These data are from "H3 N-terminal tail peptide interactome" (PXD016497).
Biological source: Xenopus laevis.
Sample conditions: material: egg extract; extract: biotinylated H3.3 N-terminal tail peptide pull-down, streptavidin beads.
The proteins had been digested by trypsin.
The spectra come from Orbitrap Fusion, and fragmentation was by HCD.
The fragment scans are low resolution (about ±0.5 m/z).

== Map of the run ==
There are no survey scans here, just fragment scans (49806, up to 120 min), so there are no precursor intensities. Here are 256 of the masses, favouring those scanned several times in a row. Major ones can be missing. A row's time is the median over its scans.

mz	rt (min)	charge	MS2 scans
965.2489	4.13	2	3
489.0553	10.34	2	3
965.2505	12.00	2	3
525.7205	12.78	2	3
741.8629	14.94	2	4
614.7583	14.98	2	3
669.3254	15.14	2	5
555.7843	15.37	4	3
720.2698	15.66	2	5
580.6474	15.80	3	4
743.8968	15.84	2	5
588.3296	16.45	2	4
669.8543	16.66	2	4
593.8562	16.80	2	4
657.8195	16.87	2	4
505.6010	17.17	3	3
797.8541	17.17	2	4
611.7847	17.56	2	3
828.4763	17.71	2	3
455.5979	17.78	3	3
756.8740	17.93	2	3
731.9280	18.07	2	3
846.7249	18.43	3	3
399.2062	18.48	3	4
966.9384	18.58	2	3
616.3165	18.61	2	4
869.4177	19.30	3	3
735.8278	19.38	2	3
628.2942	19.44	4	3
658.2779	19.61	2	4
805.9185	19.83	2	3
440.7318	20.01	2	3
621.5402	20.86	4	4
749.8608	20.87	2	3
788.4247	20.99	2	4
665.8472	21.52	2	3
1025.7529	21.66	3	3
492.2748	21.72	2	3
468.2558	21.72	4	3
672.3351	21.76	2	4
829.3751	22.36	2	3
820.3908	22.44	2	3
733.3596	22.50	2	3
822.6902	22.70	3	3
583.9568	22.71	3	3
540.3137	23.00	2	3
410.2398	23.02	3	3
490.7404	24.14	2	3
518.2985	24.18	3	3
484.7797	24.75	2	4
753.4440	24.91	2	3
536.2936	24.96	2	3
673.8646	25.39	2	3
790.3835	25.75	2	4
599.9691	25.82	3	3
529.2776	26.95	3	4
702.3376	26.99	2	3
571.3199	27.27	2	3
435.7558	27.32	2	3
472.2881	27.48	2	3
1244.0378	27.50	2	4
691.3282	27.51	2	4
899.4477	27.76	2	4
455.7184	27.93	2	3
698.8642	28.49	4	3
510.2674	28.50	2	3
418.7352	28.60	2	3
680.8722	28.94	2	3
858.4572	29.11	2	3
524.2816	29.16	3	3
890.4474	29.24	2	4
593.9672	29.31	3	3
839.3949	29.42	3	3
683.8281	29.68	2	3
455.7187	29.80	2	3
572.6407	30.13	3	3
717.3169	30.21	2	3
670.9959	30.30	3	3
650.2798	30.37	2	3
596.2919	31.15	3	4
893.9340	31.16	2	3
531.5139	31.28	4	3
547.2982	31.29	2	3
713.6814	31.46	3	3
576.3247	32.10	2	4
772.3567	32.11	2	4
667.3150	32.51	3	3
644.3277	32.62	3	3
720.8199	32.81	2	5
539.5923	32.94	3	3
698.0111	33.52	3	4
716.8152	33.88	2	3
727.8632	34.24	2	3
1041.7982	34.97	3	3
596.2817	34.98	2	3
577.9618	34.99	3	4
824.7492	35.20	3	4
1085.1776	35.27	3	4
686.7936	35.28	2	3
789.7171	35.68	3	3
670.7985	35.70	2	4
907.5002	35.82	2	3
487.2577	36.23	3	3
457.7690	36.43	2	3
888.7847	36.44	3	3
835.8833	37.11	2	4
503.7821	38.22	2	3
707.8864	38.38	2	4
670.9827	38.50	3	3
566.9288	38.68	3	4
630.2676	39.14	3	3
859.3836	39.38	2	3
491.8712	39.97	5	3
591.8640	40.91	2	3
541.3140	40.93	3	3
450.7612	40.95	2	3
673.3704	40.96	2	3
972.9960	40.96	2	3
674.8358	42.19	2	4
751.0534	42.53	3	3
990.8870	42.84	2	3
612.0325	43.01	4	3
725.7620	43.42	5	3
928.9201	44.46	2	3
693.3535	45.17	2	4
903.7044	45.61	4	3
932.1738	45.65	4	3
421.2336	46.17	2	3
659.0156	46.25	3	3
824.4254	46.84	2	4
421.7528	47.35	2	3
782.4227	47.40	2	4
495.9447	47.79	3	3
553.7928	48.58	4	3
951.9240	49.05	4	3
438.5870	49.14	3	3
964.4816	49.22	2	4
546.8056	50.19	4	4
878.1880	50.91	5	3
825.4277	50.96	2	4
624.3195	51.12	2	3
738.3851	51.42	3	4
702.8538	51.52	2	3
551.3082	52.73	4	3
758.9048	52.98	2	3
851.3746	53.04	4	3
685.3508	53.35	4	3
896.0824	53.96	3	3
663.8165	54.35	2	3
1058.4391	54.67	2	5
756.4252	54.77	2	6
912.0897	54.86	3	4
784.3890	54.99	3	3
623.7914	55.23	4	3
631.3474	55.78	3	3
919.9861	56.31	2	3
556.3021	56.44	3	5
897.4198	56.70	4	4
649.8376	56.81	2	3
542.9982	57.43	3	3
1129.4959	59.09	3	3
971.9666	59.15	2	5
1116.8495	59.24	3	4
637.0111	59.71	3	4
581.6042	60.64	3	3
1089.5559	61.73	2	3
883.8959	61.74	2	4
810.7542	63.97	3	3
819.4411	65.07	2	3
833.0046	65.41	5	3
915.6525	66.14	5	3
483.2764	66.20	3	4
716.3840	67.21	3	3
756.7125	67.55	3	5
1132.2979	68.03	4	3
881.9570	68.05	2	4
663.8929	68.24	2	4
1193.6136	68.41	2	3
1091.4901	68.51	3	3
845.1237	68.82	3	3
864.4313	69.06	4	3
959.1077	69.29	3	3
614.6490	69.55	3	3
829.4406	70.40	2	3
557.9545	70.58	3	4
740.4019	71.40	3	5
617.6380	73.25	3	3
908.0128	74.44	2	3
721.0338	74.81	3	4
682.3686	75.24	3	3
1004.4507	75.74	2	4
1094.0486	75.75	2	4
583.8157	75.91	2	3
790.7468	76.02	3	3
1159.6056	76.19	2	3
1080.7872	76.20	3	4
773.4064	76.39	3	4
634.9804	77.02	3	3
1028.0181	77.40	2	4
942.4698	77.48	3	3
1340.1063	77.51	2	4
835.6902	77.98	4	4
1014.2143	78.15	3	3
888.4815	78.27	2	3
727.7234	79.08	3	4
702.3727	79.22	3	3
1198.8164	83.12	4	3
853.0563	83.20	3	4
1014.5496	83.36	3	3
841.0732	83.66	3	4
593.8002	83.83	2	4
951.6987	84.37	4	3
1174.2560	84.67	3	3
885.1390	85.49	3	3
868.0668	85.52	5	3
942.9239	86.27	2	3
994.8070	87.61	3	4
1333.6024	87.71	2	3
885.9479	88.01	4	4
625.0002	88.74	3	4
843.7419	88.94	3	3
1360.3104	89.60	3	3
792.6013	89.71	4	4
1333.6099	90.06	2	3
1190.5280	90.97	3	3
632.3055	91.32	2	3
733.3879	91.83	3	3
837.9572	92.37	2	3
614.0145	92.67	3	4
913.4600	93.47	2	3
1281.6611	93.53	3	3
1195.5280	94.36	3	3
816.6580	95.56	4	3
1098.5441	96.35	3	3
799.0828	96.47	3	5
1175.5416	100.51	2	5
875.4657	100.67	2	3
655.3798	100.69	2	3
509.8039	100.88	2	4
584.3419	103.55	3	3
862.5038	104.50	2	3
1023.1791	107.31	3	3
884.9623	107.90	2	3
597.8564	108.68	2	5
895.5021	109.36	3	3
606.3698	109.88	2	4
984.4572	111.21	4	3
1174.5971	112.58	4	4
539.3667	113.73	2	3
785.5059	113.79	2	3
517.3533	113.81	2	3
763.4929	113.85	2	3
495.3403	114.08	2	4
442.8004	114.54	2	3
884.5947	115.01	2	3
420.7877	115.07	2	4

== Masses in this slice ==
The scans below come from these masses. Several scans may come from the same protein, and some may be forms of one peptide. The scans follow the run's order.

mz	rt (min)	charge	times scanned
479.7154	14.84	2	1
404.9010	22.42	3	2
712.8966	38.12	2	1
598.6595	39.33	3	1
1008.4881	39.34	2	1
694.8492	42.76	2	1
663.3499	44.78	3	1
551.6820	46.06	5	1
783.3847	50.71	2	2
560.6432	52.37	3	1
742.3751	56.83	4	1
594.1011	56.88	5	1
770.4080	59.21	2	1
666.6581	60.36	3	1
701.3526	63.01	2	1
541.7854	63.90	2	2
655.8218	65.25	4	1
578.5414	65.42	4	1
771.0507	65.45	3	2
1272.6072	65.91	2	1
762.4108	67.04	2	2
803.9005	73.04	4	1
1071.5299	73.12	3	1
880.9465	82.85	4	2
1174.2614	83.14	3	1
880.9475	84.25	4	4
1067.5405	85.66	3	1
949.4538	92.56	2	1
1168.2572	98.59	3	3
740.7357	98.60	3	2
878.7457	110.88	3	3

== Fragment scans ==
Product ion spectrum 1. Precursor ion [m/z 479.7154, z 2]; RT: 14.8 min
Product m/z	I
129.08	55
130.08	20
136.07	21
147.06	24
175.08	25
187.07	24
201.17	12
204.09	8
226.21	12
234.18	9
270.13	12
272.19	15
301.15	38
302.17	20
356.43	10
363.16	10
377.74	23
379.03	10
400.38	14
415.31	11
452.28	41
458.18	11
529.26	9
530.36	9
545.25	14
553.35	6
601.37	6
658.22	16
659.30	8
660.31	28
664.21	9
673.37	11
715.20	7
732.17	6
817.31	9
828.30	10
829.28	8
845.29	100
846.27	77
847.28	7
Identified fragments: [(175.08, "y1"), (187.07, "b2"), (272.19, "y2"), (301.15, "b3"), (415.31, "y7++"), (529.26, "y4"), (658.22, "y5"), (659.30, "y5 13C")]
Rank 1: EGNEQEPR
Match confidence: near certain, 99%
Next best: none in contention
Source protein: Rhotekin-2 (XELAEV_18034479mg, A0A974CE97)

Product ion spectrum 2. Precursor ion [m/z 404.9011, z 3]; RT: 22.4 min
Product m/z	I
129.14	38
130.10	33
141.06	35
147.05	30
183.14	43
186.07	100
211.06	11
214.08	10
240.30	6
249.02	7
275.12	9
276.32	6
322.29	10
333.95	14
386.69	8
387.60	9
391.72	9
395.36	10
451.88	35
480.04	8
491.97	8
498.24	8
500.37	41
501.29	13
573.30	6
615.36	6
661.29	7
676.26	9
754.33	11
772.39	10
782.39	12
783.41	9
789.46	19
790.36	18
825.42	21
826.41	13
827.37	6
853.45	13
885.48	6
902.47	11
Identified fragments: [(129.14, "y1-H2O"), (147.05, "y1"), (186.07, "a2"), (214.08, "b2"), (275.12, "y3"), (333.95, "y9+++"), (395.36, "y7++"), (451.88, "y8++"), (498.24, "b9++"), (500.37, "y9++"), (676.26, "y6"), (772.39, "y7-NH3"), (789.46, "y7"), (885.48, "y8-NH3"), (902.47, "y8")]
Rank 1: NVPIIRMNGAK
Match confidence: near certain, 99%
Next best: none in contention
Source protein: Zona pellucida sperm-binding protein 3 (zp3.S, Q91728)

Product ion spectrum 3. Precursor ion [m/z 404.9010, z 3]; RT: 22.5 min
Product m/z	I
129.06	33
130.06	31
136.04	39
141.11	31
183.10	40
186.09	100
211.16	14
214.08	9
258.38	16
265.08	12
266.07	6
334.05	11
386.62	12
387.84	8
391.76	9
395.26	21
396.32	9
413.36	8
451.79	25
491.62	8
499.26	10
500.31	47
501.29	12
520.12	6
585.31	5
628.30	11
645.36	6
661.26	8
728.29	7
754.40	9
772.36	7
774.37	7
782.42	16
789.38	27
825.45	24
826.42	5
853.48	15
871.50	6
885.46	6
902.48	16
The same precursor as scan 2 and at about the same time. Shared peaks include scan 2's b2, y7, y7++, y8, y8++, y9++ and y9+++.
Identified fragments: [(129.06, "y1-H2O"), (186.09, "a2"), (214.08, "b2"), (334.05, "y9+++"), (395.26, "y7++"), (451.79, "y8++"), (500.31, "y9++"), (520.12, "y5"), (772.36, "y7-NH3"), (789.38, "y7"), (885.46, "y8-NH3"), (902.48, "y8")]
Rank 1: NVPIIRMNGAK
Match confidence: very likely, 90%
Next best: none in contention
Source protein: Zona pellucida sperm-binding protein 3 (zp3.S, Q91728)

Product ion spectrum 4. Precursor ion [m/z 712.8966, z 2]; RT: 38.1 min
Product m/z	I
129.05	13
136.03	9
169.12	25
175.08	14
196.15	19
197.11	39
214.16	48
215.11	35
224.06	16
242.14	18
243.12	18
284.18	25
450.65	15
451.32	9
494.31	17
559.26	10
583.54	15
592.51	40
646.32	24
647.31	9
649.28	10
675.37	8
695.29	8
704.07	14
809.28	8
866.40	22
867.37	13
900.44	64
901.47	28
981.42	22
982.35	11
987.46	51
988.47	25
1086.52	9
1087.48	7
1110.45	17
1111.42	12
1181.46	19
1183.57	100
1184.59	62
Identified fragments: [(175.08, "y1"), (214.16, "a2"), (224.06, "b2-H2O"), (242.14, "b2"), (450.65, "y8++"), (494.31, "y9++"), (592.51, "y11++"), (649.28, "y12++"), (675.37, "y6"), (704.07, "parent-H2O++"), (900.44, "y8"), (901.47, "y8 13C"), (987.46, "y9"), (988.47, "y9 13C"), (1086.52, "y10"), (1087.48, "y10 13C"), (1183.57, "y11"), (1184.59, "y11 13C")]
Rank 1: QLPVSPQNTVSVR
Match confidence: near certain, 99%
Next best: none in contention
Source protein: Zona pellucida sperm-binding protein 3 (zp3.S, Q91728)

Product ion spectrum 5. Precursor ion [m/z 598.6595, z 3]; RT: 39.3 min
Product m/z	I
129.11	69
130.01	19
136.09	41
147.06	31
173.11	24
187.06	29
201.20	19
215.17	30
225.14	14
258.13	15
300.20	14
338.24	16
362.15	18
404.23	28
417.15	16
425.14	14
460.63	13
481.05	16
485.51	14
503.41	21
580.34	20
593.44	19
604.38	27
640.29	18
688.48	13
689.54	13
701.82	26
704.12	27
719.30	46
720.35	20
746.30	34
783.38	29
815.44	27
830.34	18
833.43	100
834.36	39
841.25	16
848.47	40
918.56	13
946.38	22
Identified fragments: [(129.11, "y1-H2O"), (136.09, "imm. Y"), (147.06, "y1"), (258.13, "y2-H2O"), (404.23, "y3"), (417.15, "b7++"), (425.14, "y7++"), (481.05, "y8++"), (503.41, "y4"), (604.38, "y5"), (719.30, "y6"), (720.35, "y6 13C"), (746.30, "b6"), (815.44, "b14-H2O++ or b7-H2O"), (833.43, "b7"), (834.36, "b7 13C"), (841.25, "y14++"), (848.47, "y7"), (946.38, "b8")]
Rank 1: IYRVVDSIEDTVKEK
Match confidence: near certain, 99%
Next best: none in contention
Source protein: Phenylalanine--tRNA ligase alpha subunit A (farsa-a, Q6AZG6)

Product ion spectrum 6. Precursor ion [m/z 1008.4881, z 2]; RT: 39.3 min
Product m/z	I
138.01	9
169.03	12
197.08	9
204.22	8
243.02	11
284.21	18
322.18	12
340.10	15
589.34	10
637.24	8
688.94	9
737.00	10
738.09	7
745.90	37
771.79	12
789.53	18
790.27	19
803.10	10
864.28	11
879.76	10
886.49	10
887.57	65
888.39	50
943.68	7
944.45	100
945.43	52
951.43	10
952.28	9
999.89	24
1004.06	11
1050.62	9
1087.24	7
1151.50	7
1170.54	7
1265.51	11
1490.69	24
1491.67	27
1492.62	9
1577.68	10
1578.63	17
Relative to scan 4, the neutral mass is about 591.18 Da heavier. Moved by the same mass, divided by the ion's charge: that scan's y8++ to 745.90 (y13++ here), y9++ to 789.53 (y14++ here), y12++ to 944.45 (y17++ here).
Identified fragments: [(243.02, "b2"), (322.18, "b3-H2O"), (340.10, "b3"), (737.00, "y13-H2O++"), (745.90, "y13++"), (789.53, "y14++"), (864.28, "y7"), (887.57, "y16++"), (944.45, "y17++"), (951.43, "y8"), (1050.62, "y9"), (1151.50, "y10"), (1265.51, "y11"), (1490.69, "y13"), (1491.67, "y13 13C"), (1577.68, "y14")]
Rank 1: Q(deam)LPVSPQNTVSVRCDEDK
Match confidence: near certain, 98%
Next best: none in contention
Source protein: Zona pellucida sperm-binding protein 3 (zp3.S, Q91728)

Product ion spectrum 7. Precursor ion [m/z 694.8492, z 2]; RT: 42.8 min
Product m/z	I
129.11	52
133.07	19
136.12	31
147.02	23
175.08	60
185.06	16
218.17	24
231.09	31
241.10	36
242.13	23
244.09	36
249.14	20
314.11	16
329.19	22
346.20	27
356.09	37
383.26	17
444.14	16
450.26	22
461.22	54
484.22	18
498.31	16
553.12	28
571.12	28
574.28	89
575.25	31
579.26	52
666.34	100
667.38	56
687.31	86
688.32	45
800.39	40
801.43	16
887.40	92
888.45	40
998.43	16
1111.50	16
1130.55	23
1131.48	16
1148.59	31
Identified fragments: [(129.11, "y1-H2O"), (147.02, "y1"), (218.17, "y2"), (231.09, "a2"), (241.10, "b2-H2O"), (329.19, "y3-NH3"), (346.20, "y3"), (356.09, "b3-H2O"), (444.14, "y4-NH3 or y8++"), (461.22, "y4"), (484.22, "b4-H2O"), (571.12, "b5-H2O"), (574.28, "y5"), (575.25, "y5 13C"), (687.31, "y6"), (688.32, "y6 13C"), (800.39, "y7"), (801.43, "y7 13C"), (887.40, "y8"), (888.45, "y8 13C"), (998.43, "y9-NH3"), (1130.55, "y10"), (1131.48, "y10 13C")]
Rank 1: EEDQSLLLDQAK
Match confidence: likely, 70%
Next best: EEDQSILLDQAK - long shot, 30%
Source protein: Uncharacterized protein (XELAEV_18029756mg, A0A974CTV5)

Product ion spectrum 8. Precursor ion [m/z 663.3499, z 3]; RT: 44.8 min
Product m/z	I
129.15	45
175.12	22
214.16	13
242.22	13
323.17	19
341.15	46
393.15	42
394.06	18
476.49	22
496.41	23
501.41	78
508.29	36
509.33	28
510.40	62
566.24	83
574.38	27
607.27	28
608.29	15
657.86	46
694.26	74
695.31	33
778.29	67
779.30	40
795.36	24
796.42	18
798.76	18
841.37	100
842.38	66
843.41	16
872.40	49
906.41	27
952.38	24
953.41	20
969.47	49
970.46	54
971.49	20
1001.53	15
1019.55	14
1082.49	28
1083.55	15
Identified fragments: [(175.12, "y1"), (323.17, "b3-H2O"), (341.15, "b3"), (393.15, "y3"), (501.41, "b9-H2O++"), (508.29, "y4"), (510.40, "b9++"), (566.24, "b5"), (574.38, "b10++"), (607.27, "y5"), (694.26, "y6"), (695.31, "y6 13C"), (778.29, "b7"), (779.30, "b7 13C"), (798.76, "b14++"), (841.37, "y7"), (842.38, "y7 13C"), (906.41, "b8"), (952.38, "y8-NH3"), (969.47, "y8"), (1001.53, "b9-H2O"), (1019.55, "b9"), (1082.49, "y9"), (1083.55, "y9 13C")]
Rank 1: SPRPQPDKLQFSVDAFR
Match confidence: near certain, 99%
Next best: none in contention
Source protein: Zona pellucida sperm-binding protein 3 (zp3.S, Q91728)

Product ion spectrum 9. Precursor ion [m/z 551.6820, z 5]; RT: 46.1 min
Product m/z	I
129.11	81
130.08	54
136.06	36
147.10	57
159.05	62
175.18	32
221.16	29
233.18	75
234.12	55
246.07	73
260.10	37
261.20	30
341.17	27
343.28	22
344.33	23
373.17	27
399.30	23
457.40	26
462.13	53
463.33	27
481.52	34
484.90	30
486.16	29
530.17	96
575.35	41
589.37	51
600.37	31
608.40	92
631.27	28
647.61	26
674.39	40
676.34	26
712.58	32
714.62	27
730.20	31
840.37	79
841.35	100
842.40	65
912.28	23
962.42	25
Identified fragments: [(129.11, "y1-H2O"), (147.10, "y1"), (159.05, "imm. W"), (246.07, "y2"), (373.17, "y4-NH3"), (575.35, "y11++"), (730.20, "b13++"), (840.37, "y15++")]
Rank 1: QESSSWVLSALRNFTQRSDTAGSVK
Match confidence: toss-up, 60%
Next best: none in contention
Source protein: DUF5577 domain-containing protein (XELAEV_18039301mg, A0A974C7C1), if the peptide is right

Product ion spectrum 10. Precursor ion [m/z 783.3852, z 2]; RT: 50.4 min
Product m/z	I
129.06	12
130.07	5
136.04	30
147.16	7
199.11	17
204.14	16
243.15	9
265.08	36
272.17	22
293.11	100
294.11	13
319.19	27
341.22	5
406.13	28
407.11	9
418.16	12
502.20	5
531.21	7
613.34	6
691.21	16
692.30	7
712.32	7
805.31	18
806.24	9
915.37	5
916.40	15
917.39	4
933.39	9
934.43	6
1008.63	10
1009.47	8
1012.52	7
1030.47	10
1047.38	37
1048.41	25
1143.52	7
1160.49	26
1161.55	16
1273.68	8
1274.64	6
Identified fragments: [(129.06, "y1-H2O"), (147.16, "y1"), (204.14, "y2"), (265.08, "a2"), (293.11, "b2"), (319.19, "y3"), (406.13, "b3"), (407.11, "b3 13C"), (418.16, "y4"), (502.20, "b4-NH3"), (531.21, "y5"), (691.21, "y7"), (692.30, "y7 13C"), (805.31, "y8"), (806.24, "y8 13C"), (916.40, "y9-NH3"), (917.39, "y9-NH3 13C"), (933.39, "y9"), (934.43, "y9 13C"), (1030.47, "y10-NH3"), (1047.38, "y10"), (1048.41, "y10 13C"), (1143.52, "y11-NH3"), (1160.49, "y11"), (1161.55, "y11 13C"), (1273.68, "y12"), (1274.64, "y12 13C")]
Rank 1: YEIINQNGCLVDGK
Match confidence: near certain, 99%
Next best: none in contention
Source protein: Zona pellucida sperm-binding protein 3 (zp3.S, Q91728)

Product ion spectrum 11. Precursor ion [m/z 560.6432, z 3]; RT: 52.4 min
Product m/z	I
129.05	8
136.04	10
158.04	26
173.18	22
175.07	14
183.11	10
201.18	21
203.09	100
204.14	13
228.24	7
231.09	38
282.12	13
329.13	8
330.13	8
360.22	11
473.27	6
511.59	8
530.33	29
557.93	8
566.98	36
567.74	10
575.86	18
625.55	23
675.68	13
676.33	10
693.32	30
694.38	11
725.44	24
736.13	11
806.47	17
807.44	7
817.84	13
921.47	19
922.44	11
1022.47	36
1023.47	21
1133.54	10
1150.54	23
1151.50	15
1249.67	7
Identified fragments: [(136.04, "imm. Y"), (158.04, "y1-NH3"), (175.07, "y1"), (203.09, "a2"), (231.09, "b2"), (360.22, "y3"), (473.27, "y4"), (530.33, "y5"), (566.98, "b10-H2O++ or y10-H2O++"), (575.86, "b10++ or y10++"), (625.55, "y11++"), (675.68, "y12++"), (693.32, "y6"), (694.38, "y6 13C"), (725.44, "y13++"), (806.47, "y7"), (807.44, "y7 13C"), (921.47, "y8"), (922.44, "y8 13C"), (1022.47, "y9"), (1023.47, "y9 13C"), (1133.54, "y10-NH3 or b10-NH3"), (1150.54, "y10 or b10"), (1249.67, "y11")]
Rank 1: MVVTVQTDLYGIGKR
Match confidence: near certain, 99%
Next best: none in contention
Source protein: a variant or close relative of Zona pellucida sperm-binding protein 3 (zp3.S, Q91728)

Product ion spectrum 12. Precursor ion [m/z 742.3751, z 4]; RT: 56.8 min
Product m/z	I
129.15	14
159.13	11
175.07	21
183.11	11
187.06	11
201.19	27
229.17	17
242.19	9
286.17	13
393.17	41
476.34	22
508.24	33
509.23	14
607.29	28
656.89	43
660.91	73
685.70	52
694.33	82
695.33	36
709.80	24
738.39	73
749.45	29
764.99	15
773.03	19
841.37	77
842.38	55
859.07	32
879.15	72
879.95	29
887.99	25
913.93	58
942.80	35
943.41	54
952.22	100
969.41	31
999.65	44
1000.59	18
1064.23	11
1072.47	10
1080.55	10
Compared with scan 8, this peptide measures about 978.44 Da heavier. Shared peaks include that scan's y1, y3, y4, y5, y6, y7 and y8. Moved by the same mass, divided by the ion's charge: that scan's b9++ to 999.65 (b18++ here).
Identified fragments: [(175.07, "y1"), (201.19, "a2"), (229.17, "b2"), (393.17, "y3"), (508.24, "y4"), (509.23, "y4 13C"), (607.29, "y5"), (694.33, "y6"), (695.33, "y6 13C"), (773.03, "b14++"), (841.37, "y7"), (859.07, "b23+++"), (879.15, "b16++"), (943.41, "b17++"), (969.41, "y8"), (999.65, "b18++"), (1072.47, "y18++")]
Rank 1: LDDSSSAFRSPRPQPDKLQFSVDAFR
Match confidence: near certain, 99%
Next best: none in contention
Source protein: Zona pellucida sperm-binding protein 3 (zp3.S, Q91728)

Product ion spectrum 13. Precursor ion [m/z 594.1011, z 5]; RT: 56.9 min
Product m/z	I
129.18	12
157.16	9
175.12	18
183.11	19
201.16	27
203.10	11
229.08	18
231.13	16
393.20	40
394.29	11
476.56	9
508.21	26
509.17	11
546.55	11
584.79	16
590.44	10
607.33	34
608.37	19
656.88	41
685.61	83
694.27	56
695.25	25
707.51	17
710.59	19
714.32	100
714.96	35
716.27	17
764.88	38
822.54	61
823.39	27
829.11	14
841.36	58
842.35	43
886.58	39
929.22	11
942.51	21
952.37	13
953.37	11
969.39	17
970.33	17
The same neutral mass as scan 12, in a different charge state and at about the same time. Shared peaks include that scan's b2, y1, y3, y4, y5, y6, y7 and y8.
Identified fragments: [(157.16, "y1-H2O"), (175.12, "y1"), (201.16, "a2"), (229.08, "b2"), (393.20, "y3"), (394.29, "y3 13C"), (508.21, "y4"), (509.17, "y4 13C"), (590.44, "parent-H2O^5"), (607.33, "y5"), (694.27, "y6"), (695.25, "y6 13C"), (841.36, "y7"), (952.37, "y8-NH3"), (969.39, "y8")]
Rank 1: LDDSSSAFRSPRPQPDKLQFSVDAFR
Match confidence: very likely, 90%
Next best: none in contention
Source protein: Zona pellucida sperm-binding protein 3 (zp3.S, Q91728)

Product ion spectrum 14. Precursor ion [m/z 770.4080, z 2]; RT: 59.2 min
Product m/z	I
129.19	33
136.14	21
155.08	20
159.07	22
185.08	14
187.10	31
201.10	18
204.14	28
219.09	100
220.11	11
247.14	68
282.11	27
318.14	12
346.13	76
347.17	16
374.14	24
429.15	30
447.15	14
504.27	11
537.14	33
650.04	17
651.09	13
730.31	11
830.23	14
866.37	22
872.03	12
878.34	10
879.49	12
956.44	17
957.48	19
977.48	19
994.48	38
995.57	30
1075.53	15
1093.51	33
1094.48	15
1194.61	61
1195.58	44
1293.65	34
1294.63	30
Identified fragments: [(129.19, "y1-H2O"), (136.14, "imm. Y"), (187.10, "y2-NH3"), (204.14, "y2"), (219.09, "a2"), (247.14, "b2"), (318.14, "a3"), (346.13, "b3"), (374.14, "y4"), (429.15, "b4-H2O"), (447.15, "b4"), (537.14, "y5"), (866.37, "y8"), (977.48, "y9-NH3"), (994.48, "y9"), (995.57, "y9 13C"), (1075.53, "y10-H2O"), (1093.51, "y10"), (1094.48, "y10 13C"), (1194.61, "y11"), (1195.58, "y11 13C"), (1293.65, "y12"), (1294.63, "y12 13C")]
Rank 1: M(ox)VVTVQTDLYGIGK
Match confidence: near certain, 99%
Next best: none in contention
Source protein: Zona pellucida sperm-binding protein 3 (zp3.S, Q91728)

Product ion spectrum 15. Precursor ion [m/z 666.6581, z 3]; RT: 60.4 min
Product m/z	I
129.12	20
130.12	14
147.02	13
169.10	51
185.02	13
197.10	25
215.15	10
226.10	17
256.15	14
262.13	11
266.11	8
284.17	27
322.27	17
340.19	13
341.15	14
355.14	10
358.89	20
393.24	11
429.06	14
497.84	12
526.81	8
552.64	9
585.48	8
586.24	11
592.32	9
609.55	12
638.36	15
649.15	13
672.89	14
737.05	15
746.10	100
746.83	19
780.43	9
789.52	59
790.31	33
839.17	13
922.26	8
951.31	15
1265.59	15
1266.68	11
Relative to scan 6, the neutral mass is about 18.01 Da lighter. Recurring here: that scan's y8, y11, y13++ and y14++. Moved by the same mass: that scan's b3 to 322.27.
Identified fragments: [(129.12, "y1-H2O"), (147.02, "y1"), (197.10, "a2"), (262.13, "y2"), (322.27, "b3"), (393.24, "a4"), (497.84, "y13+++"), (526.81, "y14+++"), (592.32, "y16+++ or y5-NH3"), (737.05, "y13-H2O++"), (746.10, "y13++"), (746.83, "b14++"), (780.43, "y14-H2O++"), (789.52, "y14++"), (839.17, "y15++"), (951.31, "y8"), (1265.59, "y11"), (1266.68, "y11 13C")]
Rank 1: (pyro)-QLPVSPQNTVSVRCDEDK
Match confidence: near certain, 99%
Next best: none in contention
Source protein: Zona pellucida sperm-binding protein 3 (zp3.S, Q91728)

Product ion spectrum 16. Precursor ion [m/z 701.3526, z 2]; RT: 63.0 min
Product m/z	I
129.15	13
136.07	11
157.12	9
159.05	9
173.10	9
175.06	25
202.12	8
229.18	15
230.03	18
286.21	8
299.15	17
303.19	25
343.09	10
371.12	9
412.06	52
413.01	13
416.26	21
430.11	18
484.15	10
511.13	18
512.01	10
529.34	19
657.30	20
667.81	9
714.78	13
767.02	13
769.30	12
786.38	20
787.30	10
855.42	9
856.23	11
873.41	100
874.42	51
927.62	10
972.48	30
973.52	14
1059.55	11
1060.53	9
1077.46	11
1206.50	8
Identified fragments: [(157.12, "y1-H2O"), (175.06, "y1"), (229.18, "b2"), (286.21, "y2-NH3"), (303.19, "y2"), (343.09, "b3"), (412.06, "b4-H2O"), (416.26, "y3"), (430.11, "b4"), (511.13, "b5-H2O"), (529.34, "y4"), (657.30, "y5"), (786.38, "y6"), (787.30, "y6 13C"), (855.42, "y7-H2O or b8-H2O"), (856.23, "b8-NH3"), (873.41, "y7"), (874.42, "y7 13C"), (972.48, "y8"), (973.52, "y8 13C"), (1059.55, "y9"), (1060.53, "y9 13C")]
Rank 1: (ac)-ADNSVSEQLLQR
Match confidence: near certain, 99%
Next best: none in contention
Source protein: Phenylalanine--tRNA ligase alpha subunit A (farsa-a, Q6AZG6)

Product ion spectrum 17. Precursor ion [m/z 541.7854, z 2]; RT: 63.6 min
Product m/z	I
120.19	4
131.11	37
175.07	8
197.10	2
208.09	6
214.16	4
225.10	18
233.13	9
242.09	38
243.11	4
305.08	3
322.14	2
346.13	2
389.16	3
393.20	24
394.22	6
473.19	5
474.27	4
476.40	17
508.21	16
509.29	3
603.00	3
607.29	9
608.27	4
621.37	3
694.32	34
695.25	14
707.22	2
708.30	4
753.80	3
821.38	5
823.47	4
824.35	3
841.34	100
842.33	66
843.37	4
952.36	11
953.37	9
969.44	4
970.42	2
Compared with scan 8, this peptide measures about 905.47 Da lighter. Shared peaks include that scan's y1, y3, y4, y5, y6, y7 and y8.
Identified fragments: [(120.19, "imm. F"), (175.07, "y1"), (214.16, "a2"), (225.10, "b2-NH3"), (242.09, "b2"), (305.08, "y2-NH3"), (322.14, "y2"), (389.16, "b3"), (393.20, "y3"), (394.22, "y3 13C"), (476.40, "y8-H2O++ or b4"), (508.21, "y4"), (509.29, "y4 13C"), (607.29, "y5"), (608.27, "y5 13C"), (694.32, "y6"), (695.25, "y6 13C"), (823.47, "y7-H2O"), (841.34, "y7"), (842.33, "y7 13C"), (952.36, "y8-NH3"), (969.44, "y8"), (970.42, "y8 13C")]
Rank 1: LQFSVDAFR
Match confidence: near certain, 99%
Next best: none in contention
Source protein: Zona pellucida sperm-binding protein 3 (zp3.S, Q91728)

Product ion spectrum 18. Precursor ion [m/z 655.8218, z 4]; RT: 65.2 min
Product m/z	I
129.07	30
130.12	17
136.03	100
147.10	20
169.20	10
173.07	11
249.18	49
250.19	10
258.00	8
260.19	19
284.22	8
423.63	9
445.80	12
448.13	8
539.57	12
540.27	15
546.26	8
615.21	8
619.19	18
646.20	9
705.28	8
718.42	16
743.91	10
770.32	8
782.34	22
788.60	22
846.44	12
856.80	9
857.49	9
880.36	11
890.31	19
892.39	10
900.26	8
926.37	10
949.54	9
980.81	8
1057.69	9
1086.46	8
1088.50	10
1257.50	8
Identified fragments: [(129.07, "y1-H2O"), (136.03, "imm. Y"), (147.10, "y1"), (249.18, "a2"), (260.19, "y2"), (423.63, "y7++"), (705.28, "y18+++"), (718.42, "y6"), (743.91, "y19+++"), (788.60, "y13++"), (846.44, "y7"), (856.80, "y14++"), (880.36, "a8"), (890.31, "b8-H2O"), (892.39, "y15++"), (1057.69, "y18++"), (1088.50, "y9")]
Rank 1: YLDDNCLAHPNLYIEKEEAELK
Match confidence: near certain, 99%
Next best: none in contention
Source protein: Uncharacterized protein (XELAEV_18029756mg, A0A974CTV5)

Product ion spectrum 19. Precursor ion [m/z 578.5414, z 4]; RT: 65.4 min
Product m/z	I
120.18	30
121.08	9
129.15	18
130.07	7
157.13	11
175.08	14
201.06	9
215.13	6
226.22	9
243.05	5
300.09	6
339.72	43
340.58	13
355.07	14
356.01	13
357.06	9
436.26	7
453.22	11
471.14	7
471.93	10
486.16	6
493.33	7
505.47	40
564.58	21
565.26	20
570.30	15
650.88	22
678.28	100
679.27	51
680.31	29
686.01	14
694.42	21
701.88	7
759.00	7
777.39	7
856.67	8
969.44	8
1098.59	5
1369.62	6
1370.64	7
Identified fragments: [(120.18, "imm. F"), (129.15, "a1"), (157.13, "y1-H2O"), (175.08, "y1"), (339.72, "y5++"), (436.26, "y3-NH3"), (453.22, "y3"), (650.88, "b11++"), (678.28, "y5"), (679.27, "y5 13C"), (694.42, "b12++"), (759.00, "b13-H2O++"), (777.39, "y6"), (969.44, "b8"), (1098.59, "b9"), (1369.62, "b12-H2O"), (1370.64, "b12-NH3")]
Rank 1: REKEIEAIESDSFVPQMFR
Match confidence: near certain, 99%
Next best: none in contention
Source protein: Uncharacterized protein (XELAEV_18029756mg, A0A974CTV5)

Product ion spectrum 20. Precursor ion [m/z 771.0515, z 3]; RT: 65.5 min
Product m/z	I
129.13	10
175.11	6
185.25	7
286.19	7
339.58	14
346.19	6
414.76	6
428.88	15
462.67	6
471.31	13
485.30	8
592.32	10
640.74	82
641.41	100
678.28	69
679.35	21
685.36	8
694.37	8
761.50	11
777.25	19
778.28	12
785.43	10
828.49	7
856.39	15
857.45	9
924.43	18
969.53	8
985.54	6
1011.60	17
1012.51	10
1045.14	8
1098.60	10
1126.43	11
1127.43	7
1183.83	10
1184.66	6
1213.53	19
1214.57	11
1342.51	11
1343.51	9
Same neutral mass as scan 19, in a different charge state and at about the same time. The peaks in common include scan 19's b8, b9, b12++, y1, y5, y5++ and y6.
Identified fragments: [(129.13, "a1"), (175.11, "y1"), (286.19, "b2"), (339.58, "y5++"), (428.88, "b7++"), (462.67, "y7++"), (485.30, "b8++"), (678.28, "y5"), (679.35, "y5 13C"), (685.36, "b12-H2O++"), (694.37, "b12++"), (777.25, "y6"), (778.28, "y6 13C"), (785.43, "b6"), (856.39, "b7"), (857.45, "b7 13C"), (924.43, "y7"), (969.53, "b8"), (1011.60, "y8"), (1012.51, "y8 13C"), (1098.60, "b9"), (1126.43, "y9"), (1127.43, "y9 13C"), (1213.53, "y10"), (1214.57, "y10 13C"), (1342.51, "y11"), (1343.51, "y11 13C")]
Rank 1: REKEIEAIESDSFVPQMFR
Match confidence: near certain, 99%
Next best: none in contention
Source protein: Uncharacterized protein (XELAEV_18029756mg, A0A974CTV5)

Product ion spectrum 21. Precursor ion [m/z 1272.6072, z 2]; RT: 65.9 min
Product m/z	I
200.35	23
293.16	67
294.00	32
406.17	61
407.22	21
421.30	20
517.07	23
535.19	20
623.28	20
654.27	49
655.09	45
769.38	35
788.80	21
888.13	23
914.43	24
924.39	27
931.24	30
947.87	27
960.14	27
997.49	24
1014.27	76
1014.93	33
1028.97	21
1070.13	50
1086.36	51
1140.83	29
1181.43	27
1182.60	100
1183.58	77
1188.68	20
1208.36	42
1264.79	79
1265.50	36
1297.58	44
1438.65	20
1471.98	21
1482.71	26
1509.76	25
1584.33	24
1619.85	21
Against scan 10, this peptide measures about 978.44 Da heavier. Recurring here: scan 10's b2 and b3. Moved by the same mass: scan 10's y2 to 1182.60 (y11 here), y3 to 1297.58 (y12 here), y5 to 1509.76 (y14 here).
Identified fragments: [(293.16, "b2"), (406.17, "b3"), (407.22, "b3 13C"), (654.27, "y6"), (769.38, "y7"), (914.43, "b8-H2O"), (997.49, "y9"), (1070.13, "y20++"), (1182.60, "y11"), (1183.58, "y11 13C"), (1297.58, "y12"), (1509.76, "y14")]
Rank 1: YEIINQNGCLVDGKLDDSSSAFR
Match confidence: very likely, 90%
Next best: none in contention
Source protein: Zona pellucida sperm-binding protein 3 (zp3.S, Q91728)

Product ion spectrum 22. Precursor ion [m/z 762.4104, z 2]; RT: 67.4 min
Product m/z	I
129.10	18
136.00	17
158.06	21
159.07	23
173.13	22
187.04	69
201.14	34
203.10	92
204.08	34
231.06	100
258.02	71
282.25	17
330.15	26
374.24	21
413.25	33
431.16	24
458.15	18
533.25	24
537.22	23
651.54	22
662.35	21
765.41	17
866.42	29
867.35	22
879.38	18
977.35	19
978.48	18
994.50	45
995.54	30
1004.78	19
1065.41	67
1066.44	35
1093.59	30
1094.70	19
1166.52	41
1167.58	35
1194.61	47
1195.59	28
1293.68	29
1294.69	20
Against scan 14, the neutral mass is about 16.00 Da lighter. Recurring here: scan 14's y4, y5, y8, y9, y10, y11 and y12. Moved by the same mass: that scan's b2 to 231.06, b3 to 330.15, b4 to 431.16.
Identified fragments: [(129.10, "y1-H2O"), (136.00, "imm. Y"), (187.04, "y2-NH3"), (203.10, "a2"), (231.06, "b2"), (330.15, "b3"), (374.24, "y4"), (413.25, "b4-H2O"), (431.16, "b4"), (537.22, "y5"), (765.41, "y7"), (866.42, "y8"), (994.50, "y9"), (995.54, "y9 13C"), (1093.59, "y10"), (1094.70, "y10 13C"), (1194.61, "y11"), (1195.59, "y11 13C"), (1293.68, "y12"), (1294.69, "y12 13C")]
Rank 1: MVVTVQTDLYGIGK
Match confidence: near certain, 99%
Next best: none in contention
Source protein: Zona pellucida sperm-binding protein 3 (zp3.S, Q91728)

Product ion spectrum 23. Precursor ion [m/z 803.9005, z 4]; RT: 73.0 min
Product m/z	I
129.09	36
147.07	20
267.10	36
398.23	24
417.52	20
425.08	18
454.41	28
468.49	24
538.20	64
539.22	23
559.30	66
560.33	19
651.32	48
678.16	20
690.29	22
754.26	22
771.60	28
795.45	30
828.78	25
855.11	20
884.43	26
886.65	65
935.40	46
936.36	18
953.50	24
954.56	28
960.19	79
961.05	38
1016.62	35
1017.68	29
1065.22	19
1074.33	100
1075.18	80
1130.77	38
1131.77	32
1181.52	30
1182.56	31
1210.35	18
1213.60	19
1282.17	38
Identified fragments: [(129.09, "y1-H2O"), (147.07, "y1"), (267.10, "b2"), (398.23, "b8++"), (425.08, "b4"), (538.20, "b5"), (539.22, "b5 13C"), (559.30, "y5"), (560.33, "y5 13C"), (651.32, "b6"), (678.16, "y18+++"), (690.29, "y6 or b7-H2O"), (754.26, "y20+++"), (771.60, "y14++"), (795.45, "b8"), (828.78, "y15++"), (855.11, "y24+++"), (884.43, "y8"), (886.65, "y16++"), (935.40, "b10-H2O"), (936.36, "b10-H2O 13C"), (953.50, "b10"), (960.19, "y17++"), (1016.62, "y18++"), (1065.22, "y19-H2O++"), (1074.33, "y19++"), (1130.77, "y20++"), (1181.52, "b12"), (1213.60, "y11")]
Rank 1: HESAILGSGTIDLFDDAKESEIGHMPTTIK
Match confidence: near certain, 99%
Next best: none in contention
Source protein: a variant or close relative of Uncharacterized protein (XELAEV_18029756mg, A0A974CTV5)

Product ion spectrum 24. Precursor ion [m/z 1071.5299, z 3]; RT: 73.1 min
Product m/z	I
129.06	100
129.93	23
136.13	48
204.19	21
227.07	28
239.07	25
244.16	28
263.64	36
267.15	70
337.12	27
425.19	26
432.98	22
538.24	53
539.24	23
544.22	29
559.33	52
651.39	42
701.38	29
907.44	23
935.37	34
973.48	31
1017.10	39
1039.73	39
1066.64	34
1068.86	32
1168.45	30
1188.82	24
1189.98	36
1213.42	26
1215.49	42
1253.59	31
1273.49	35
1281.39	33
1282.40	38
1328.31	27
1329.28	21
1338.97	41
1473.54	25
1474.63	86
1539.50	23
The same neutral mass as scan 23, at another charge and at about the same time. Shared peaks include that scan's b2, b4, b5, b6 and y5.
Identified fragments: [(129.06, "y1-H2O"), (204.19, "b4-H2O++"), (239.07, "a2"), (267.15, "b2"), (425.19, "b4"), (538.24, "b5"), (539.24, "b5 13C"), (559.33, "y5"), (651.39, "b6"), (1066.64, "b11"), (1281.39, "y24++"), (1473.54, "y28++")]
Rank 1: HESAILGSGTIDLFDDAKESEIGHMPTTIK
Match confidence: very likely, 90%
Next best: none in contention
Source protein: a variant or close relative of Uncharacterized protein (XELAEV_18029756mg, A0A974CTV5)

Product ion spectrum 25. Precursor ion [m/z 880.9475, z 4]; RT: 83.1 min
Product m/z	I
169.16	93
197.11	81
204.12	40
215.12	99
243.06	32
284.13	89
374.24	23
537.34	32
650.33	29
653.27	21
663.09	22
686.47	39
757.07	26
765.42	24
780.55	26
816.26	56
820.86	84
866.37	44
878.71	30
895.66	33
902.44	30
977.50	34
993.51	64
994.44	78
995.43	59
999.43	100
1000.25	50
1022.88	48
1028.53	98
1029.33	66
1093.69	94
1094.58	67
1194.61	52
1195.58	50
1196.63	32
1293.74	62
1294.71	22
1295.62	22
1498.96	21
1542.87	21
Compared with scan 22, this peptide measures about 1996.95 Da heavier. Recurring here: that scan's y4, y5, y7, y8, y9, y11 and y12.
Identified fragments: [(204.12, "y2"), (215.12, "a2"), (243.06, "b2"), (374.24, "y4"), (537.34, "y5"), (650.33, "y6"), (765.42, "y7"), (866.37, "y8"), (977.50, "y9-NH3"), (994.44, "y9"), (995.43, "y9 13C"), (999.43, "b18++ or y27+++"), (1028.53, "y28+++"), (1093.69, "y10 or y30+++"), (1194.61, "y11"), (1293.74, "y12"), (1294.71, "y12 13C")]
Rank 1: Q(deam)LPVSPQNTVSVRCDEDKMVVTVQTDLYGIGK
Match confidence: likely, 70%
Next best: QLPVSPQN(deam)TVSVRCDEDKMVVTVQTDLYGIGK - long shot, 5%
Source protein: Zona pellucida sperm-binding protein 3 (zp3.S, Q91728), if the peptide is right

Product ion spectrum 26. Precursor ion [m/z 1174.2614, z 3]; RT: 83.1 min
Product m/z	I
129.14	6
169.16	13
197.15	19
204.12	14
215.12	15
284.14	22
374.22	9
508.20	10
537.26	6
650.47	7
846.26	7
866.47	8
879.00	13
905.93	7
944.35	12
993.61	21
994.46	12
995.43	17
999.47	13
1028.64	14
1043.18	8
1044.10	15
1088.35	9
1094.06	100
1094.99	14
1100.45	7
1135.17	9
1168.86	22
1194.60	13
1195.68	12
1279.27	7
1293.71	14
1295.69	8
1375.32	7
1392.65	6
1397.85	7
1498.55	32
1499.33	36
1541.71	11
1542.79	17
Relative to scan 22, this peptide measures about 1996.96 Da heavier. Recurring here: that scan's y4, y5, y8, y9, y11 and y12.
Identified fragments: [(129.14, "y1-H2O"), (204.12, "y2"), (215.12, "a2"), (374.22, "y4"), (508.20, "b5-H2O"), (537.26, "y5"), (650.47, "y6"), (866.47, "y8"), (994.46, "y9"), (995.43, "b27+++"), (999.47, "b18++ or y27+++"), (1194.60, "y11"), (1195.68, "y11 13C"), (1293.71, "y12"), (1392.65, "y13"), (1498.55, "y27++"), (1541.71, "y28++")]
Rank 1: Q(deam)LPVSPQNTVSVRCDEDKMVVTVQTDLYGIGK
Match confidence: toss-up, 60%
Next best: QLPVSPQ(deam)NTVSVRCDEDKMVVTVQTDLYGIGK - long shot, 10%; QLPVSPQN(deam)TVSVRCDEDKMVVTVQTDLYGIGK - long shot, 5%; QLPVSPQNTVSVR(cit)CDEDKMVVTVQTDLYGIGK - long shot, 5%
Source protein: Zona pellucida sperm-binding protein 3 (zp3.S, Q91728)

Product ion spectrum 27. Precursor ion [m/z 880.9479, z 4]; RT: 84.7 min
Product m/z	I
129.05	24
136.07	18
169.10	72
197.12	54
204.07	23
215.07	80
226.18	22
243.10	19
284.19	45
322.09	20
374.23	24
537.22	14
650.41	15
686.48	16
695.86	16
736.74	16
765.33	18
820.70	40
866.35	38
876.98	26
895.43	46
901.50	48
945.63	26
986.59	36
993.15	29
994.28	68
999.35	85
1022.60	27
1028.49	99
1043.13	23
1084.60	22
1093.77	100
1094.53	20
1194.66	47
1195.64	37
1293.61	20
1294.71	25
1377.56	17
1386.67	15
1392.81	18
Compared with scan 22, the neutral mass is about 1996.96 Da heavier. Recurring here: scan 22's y4, y5, y7, y8, y9, y11 and y12.
Identified fragments: [(129.05, "y1-H2O"), (136.07, "imm. Y"), (204.07, "y2"), (215.07, "a2"), (226.18, "b2-NH3"), (243.10, "b2"), (322.09, "b3-H2O"), (374.23, "y4"), (537.22, "y5"), (650.41, "y6"), (765.33, "y7"), (866.35, "y8"), (994.28, "y9"), (999.35, "b18++ or y27+++"), (1028.49, "y28+++"), (1093.77, "y10 or y30+++"), (1194.66, "y11"), (1195.64, "y11 13C"), (1293.61, "y12"), (1392.81, "y13")]
Rank 1: Q(deam)LPVSPQNTVSVRCDEDKMVVTVQTDLYGIGK
Match confidence: very likely, 85%
Next best: none in contention
Source protein: Zona pellucida sperm-binding protein 3 (zp3.S, Q91728)

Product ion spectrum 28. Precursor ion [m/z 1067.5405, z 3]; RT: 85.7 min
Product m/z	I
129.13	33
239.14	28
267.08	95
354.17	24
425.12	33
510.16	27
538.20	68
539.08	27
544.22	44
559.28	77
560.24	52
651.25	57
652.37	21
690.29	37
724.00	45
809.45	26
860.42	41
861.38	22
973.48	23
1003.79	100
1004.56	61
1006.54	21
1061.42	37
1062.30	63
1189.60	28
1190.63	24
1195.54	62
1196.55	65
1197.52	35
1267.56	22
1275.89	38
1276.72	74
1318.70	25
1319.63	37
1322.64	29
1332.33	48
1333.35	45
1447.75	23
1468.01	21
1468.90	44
Identified fragments: [(129.13, "y1-H2O"), (239.14, "a2"), (267.08, "b2"), (354.17, "b3"), (425.12, "b4"), (510.16, "a5"), (538.20, "b5"), (539.08, "b5 13C"), (559.28, "y5"), (651.25, "b6"), (652.37, "b6 13C"), (690.29, "y6"), (724.00, "y13++"), (809.45, "b8"), (860.42, "y8"), (861.38, "y8 13C"), (973.48, "y9"), (1003.79, "y18++"), (1006.54, "b19++"), (1189.60, "y11"), (1190.63, "y11 13C"), (1195.54, "b12"), (1196.55, "y22++"), (1275.89, "y24++"), (1318.70, "y12"), (1332.33, "y25++"), (1468.01, "y28++")]
Rank 1: HESAILGTGTIDPFDEAKESEIGLMPTTIK
Match confidence: near certain, 99%
Next best: none in contention
Source protein: Uncharacterized protein (XELAEV_18029756mg, A0A974CTV5)

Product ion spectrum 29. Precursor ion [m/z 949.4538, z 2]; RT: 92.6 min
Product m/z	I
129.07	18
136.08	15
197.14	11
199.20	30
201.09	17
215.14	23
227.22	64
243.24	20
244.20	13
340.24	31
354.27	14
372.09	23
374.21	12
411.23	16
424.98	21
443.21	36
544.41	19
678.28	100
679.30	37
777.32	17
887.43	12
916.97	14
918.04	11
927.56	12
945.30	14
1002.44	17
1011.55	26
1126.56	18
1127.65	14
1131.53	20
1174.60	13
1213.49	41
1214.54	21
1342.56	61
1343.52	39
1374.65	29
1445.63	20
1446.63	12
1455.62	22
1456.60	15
Relative to scan 20, the neutral mass is about 413.24 Da lighter. Shared peaks include scan 20's y5, y6, y8, y9, y10 and y11. Shifted by that mass: scan 20's b6 to 372.09 (b3 here), b7 to 443.21 (b4 here).
Identified fragments: [(215.14, "a2"), (243.24, "b2"), (372.09, "b3"), (443.21, "b4"), (678.28, "y5"), (679.30, "y5 13C"), (777.32, "y6"), (887.43, "b8"), (1011.55, "y8"), (1126.56, "y9"), (1127.65, "y9 13C"), (1213.49, "y10"), (1214.54, "y10 13C"), (1342.56, "y11"), (1343.52, "y11 13C"), (1445.63, "b13"), (1446.63, "b13 13C"), (1455.62, "y12"), (1456.60, "y12 13C")]
Rank 1: EIEAIESDSFVPQMFR
Match confidence: near certain, 99%
Next best: none in contention
Source protein: Uncharacterized protein (XELAEV_18029756mg, A0A974CTV5)

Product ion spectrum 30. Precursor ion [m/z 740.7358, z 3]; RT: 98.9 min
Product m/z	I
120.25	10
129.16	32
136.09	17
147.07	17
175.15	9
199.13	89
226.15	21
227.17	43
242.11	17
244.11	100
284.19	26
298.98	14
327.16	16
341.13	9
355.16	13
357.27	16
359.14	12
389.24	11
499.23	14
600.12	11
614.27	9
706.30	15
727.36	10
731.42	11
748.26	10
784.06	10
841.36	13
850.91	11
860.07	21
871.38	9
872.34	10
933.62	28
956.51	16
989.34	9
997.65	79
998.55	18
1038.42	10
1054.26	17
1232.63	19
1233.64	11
Identified fragments: [(129.16, "y1-H2O"), (136.09, "imm. Y"), (147.07, "y1"), (199.13, "a2"), (226.15, "y2-H2O"), (227.17, "b2"), (244.11, "y2"), (284.19, "b3"), (327.16, "a4"), (355.16, "b4"), (357.27, "y3"), (499.23, "y5"), (614.27, "y6"), (727.36, "y7"), (731.42, "y13++ or a8"), (841.36, "y8"), (850.91, "y16-H2O++"), (860.07, "y16++"), (933.62, "y17++"), (956.51, "y9"), (997.65, "y19++"), (1054.26, "y20++"), (1232.63, "y11"), (1233.64, "y11 13C")]
Rank 1: LLGAFGEATKYLDNLDAALPK
Match confidence: near certain, 99%
Next best: none in contention
Source protein: MGC82602 protein (MGC82602, Q6GPU5)

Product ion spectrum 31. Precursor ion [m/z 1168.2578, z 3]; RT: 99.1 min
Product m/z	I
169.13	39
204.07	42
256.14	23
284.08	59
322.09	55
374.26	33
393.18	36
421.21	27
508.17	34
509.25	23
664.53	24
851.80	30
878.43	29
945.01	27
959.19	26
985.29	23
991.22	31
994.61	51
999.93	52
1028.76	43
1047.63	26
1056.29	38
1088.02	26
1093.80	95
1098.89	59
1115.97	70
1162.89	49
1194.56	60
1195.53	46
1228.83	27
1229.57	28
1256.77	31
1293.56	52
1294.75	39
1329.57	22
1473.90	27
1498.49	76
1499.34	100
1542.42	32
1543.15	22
Against scan 27, this peptide measures about 18.01 Da lighter. Shared peaks include that scan's y2, y4, y9, y11 and y12.
Identified fragments: [(204.07, "y2"), (322.09, "b3"), (374.26, "y4"), (421.21, "b4"), (508.17, "b5"), (994.61, "y9"), (1047.63, "b10 or b19-NH3++"), (1056.29, "b19++"), (1093.80, "y30+++ or y10"), (1194.56, "y11"), (1195.53, "y11 13C"), (1228.83, "y22++"), (1293.56, "y12"), (1294.75, "y12 13C"), (1498.49, "y27++")]
Rank 1: (pyro)-QLPVSPQNTVSVRCDEDKMVVTVQTDLYGIGK
Match confidence: very likely, 90%
Next best: none in contention
Source protein: Zona pellucida sperm-binding protein 3 (zp3.S, Q91728)

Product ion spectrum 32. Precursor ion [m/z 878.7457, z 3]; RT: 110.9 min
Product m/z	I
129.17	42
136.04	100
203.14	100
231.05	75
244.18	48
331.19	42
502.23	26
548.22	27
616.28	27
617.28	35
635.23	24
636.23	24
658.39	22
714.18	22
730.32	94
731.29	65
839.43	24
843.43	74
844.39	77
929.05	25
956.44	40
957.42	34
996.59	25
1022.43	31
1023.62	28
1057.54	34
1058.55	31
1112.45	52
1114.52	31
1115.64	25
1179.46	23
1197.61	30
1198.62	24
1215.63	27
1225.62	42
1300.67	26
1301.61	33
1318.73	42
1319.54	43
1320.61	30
Identified fragments: [(129.17, "y1-H2O"), (231.05, "y4++"), (658.39, "b13++"), (1215.63, "y23++"), (1319.54, "y12"), (1320.61, "y12 13C")]
Rank 1: M(ox)GISAPGSWGNLQENGDSELNGTRK
Match confidence: toss-up, 55%
Next best: none in contention
Source protein: Trinucleotide repeat-containing gene 6A protein isoform X1 (tnrc6a.S, A0A1L8EQS4), if the peptide is right

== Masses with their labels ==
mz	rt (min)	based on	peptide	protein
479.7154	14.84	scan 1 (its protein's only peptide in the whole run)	EGNEQEPR	Rhotekin-2 (A0A974CE97) (rests on one peptide)
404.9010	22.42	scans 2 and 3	NVPIIRMNGAK	zp3.S
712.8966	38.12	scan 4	QLPVSPQNTVSVR	zp3.S
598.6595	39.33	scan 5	IYRVVDSIEDTVKEK	farsa-a
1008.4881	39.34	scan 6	Q(deam)LPVSPQNTVSVRCDEDK	zp3.S
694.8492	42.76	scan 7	EEDQSLLLDQAK (I or L uncertain)	Uncharacterized protein (A0A974CTV5)
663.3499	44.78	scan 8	SPRPQPDKLQFSVDAFR	zp3.S
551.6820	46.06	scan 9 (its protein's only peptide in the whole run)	QESSSWVLSALRNFTQRSDTAGSVK (uncertain)	DUF5577 domain-containing protein (A0A974C7C1), if the peptide is right (rests on one peptide)
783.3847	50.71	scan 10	YEIINQNGCLVDGK	zp3.S
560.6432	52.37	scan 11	MVVTVQTDLYGIGKR	a variant or close relative of zp3.S
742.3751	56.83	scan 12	LDDSSSAFRSPRPQPDKLQFSVDAFR	zp3.S
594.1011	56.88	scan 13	LDDSSSAFRSPRPQPDKLQFSVDAFR	zp3.S
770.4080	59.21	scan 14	M(ox)VVTVQTDLYGIGK	zp3.S
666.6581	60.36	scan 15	(pyro)-QLPVSPQNTVSVRCDEDK	zp3.S
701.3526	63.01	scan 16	(ac)-ADNSVSEQLLQR	farsa-a
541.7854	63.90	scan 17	LQFSVDAFR	zp3.S
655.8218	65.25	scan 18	YLDDNCLAHPNLYIEKEEAELK	Uncharacterized protein (A0A974CTV5)
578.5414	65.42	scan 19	REKEIEAIESDSFVPQMFR	Uncharacterized protein (A0A974CTV5)
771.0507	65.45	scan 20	REKEIEAIESDSFVPQMFR	Uncharacterized protein (A0A974CTV5)
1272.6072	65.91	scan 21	YEIINQNGCLVDGKLDDSSSAFR	zp3.S
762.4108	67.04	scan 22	MVVTVQTDLYGIGK	zp3.S
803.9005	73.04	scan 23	HESAILGSGTIDLFDDAKESEIGHMPTTIK	a variant or close relative of Uncharacterized protein (A0A974CTV5)
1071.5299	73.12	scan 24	HESAILGSGTIDLFDDAKESEIGHMPTTIK	a variant or close relative of Uncharacterized protein (A0A974CTV5)
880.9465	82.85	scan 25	Q(deam)LPVSPQNTVSVRCDEDKMVVTVQTDLYGIGK (uncertain)	zp3.S, if the peptide is right
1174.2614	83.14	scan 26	Q(deam)LPVSPQNTVSVRCDEDKMVVTVQTDLYGIGK (site uncertain)	zp3.S
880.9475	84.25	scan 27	Q(deam)LPVSPQNTVSVRCDEDKMVVTVQTDLYGIGK	zp3.S
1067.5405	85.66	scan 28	HESAILGTGTIDPFDEAKESEIGLMPTTIK	Uncharacterized protein (A0A974CTV5)
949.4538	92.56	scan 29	EIEAIESDSFVPQMFR	Uncharacterized protein (A0A974CTV5)
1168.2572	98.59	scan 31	(pyro)-QLPVSPQNTVSVRCDEDKMVVTVQTDLYGIGK	zp3.S
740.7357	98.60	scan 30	LLGAFGEATKYLDNLDAALPK	MGC82602 protein (Q6GPU5)
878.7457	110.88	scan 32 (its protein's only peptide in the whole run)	M(ox)GISAPGSWGNLQENGDSELNGTRK (uncertain)	tnrc6a.S, if the peptide is right (rests on one peptide)

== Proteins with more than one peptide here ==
- Scans 2, 3, 4, 6, 8, 10, 11, 12, 13, 14, 15, 17, 21, 22, 26, 27 and 31: 11 peptides of Zona pellucida sperm-binding protein 3 (zp3.S, Q91728) or of its close relatives. Scan 25 may belong here too.
- Scans 5 and 16: 2 peptides of Phenylalanine--tRNA ligase alpha subunit A (farsa-a, Q6AZG6). These scans cover residues 2-13 and 126-140 of its 498 residues.
- Scans 7, 18, 19, 20, 23, 24, 28 and 29: 6 peptides of Uncharacterized protein (XELAEV_18029756mg, A0A974CTV5) or of its close relatives.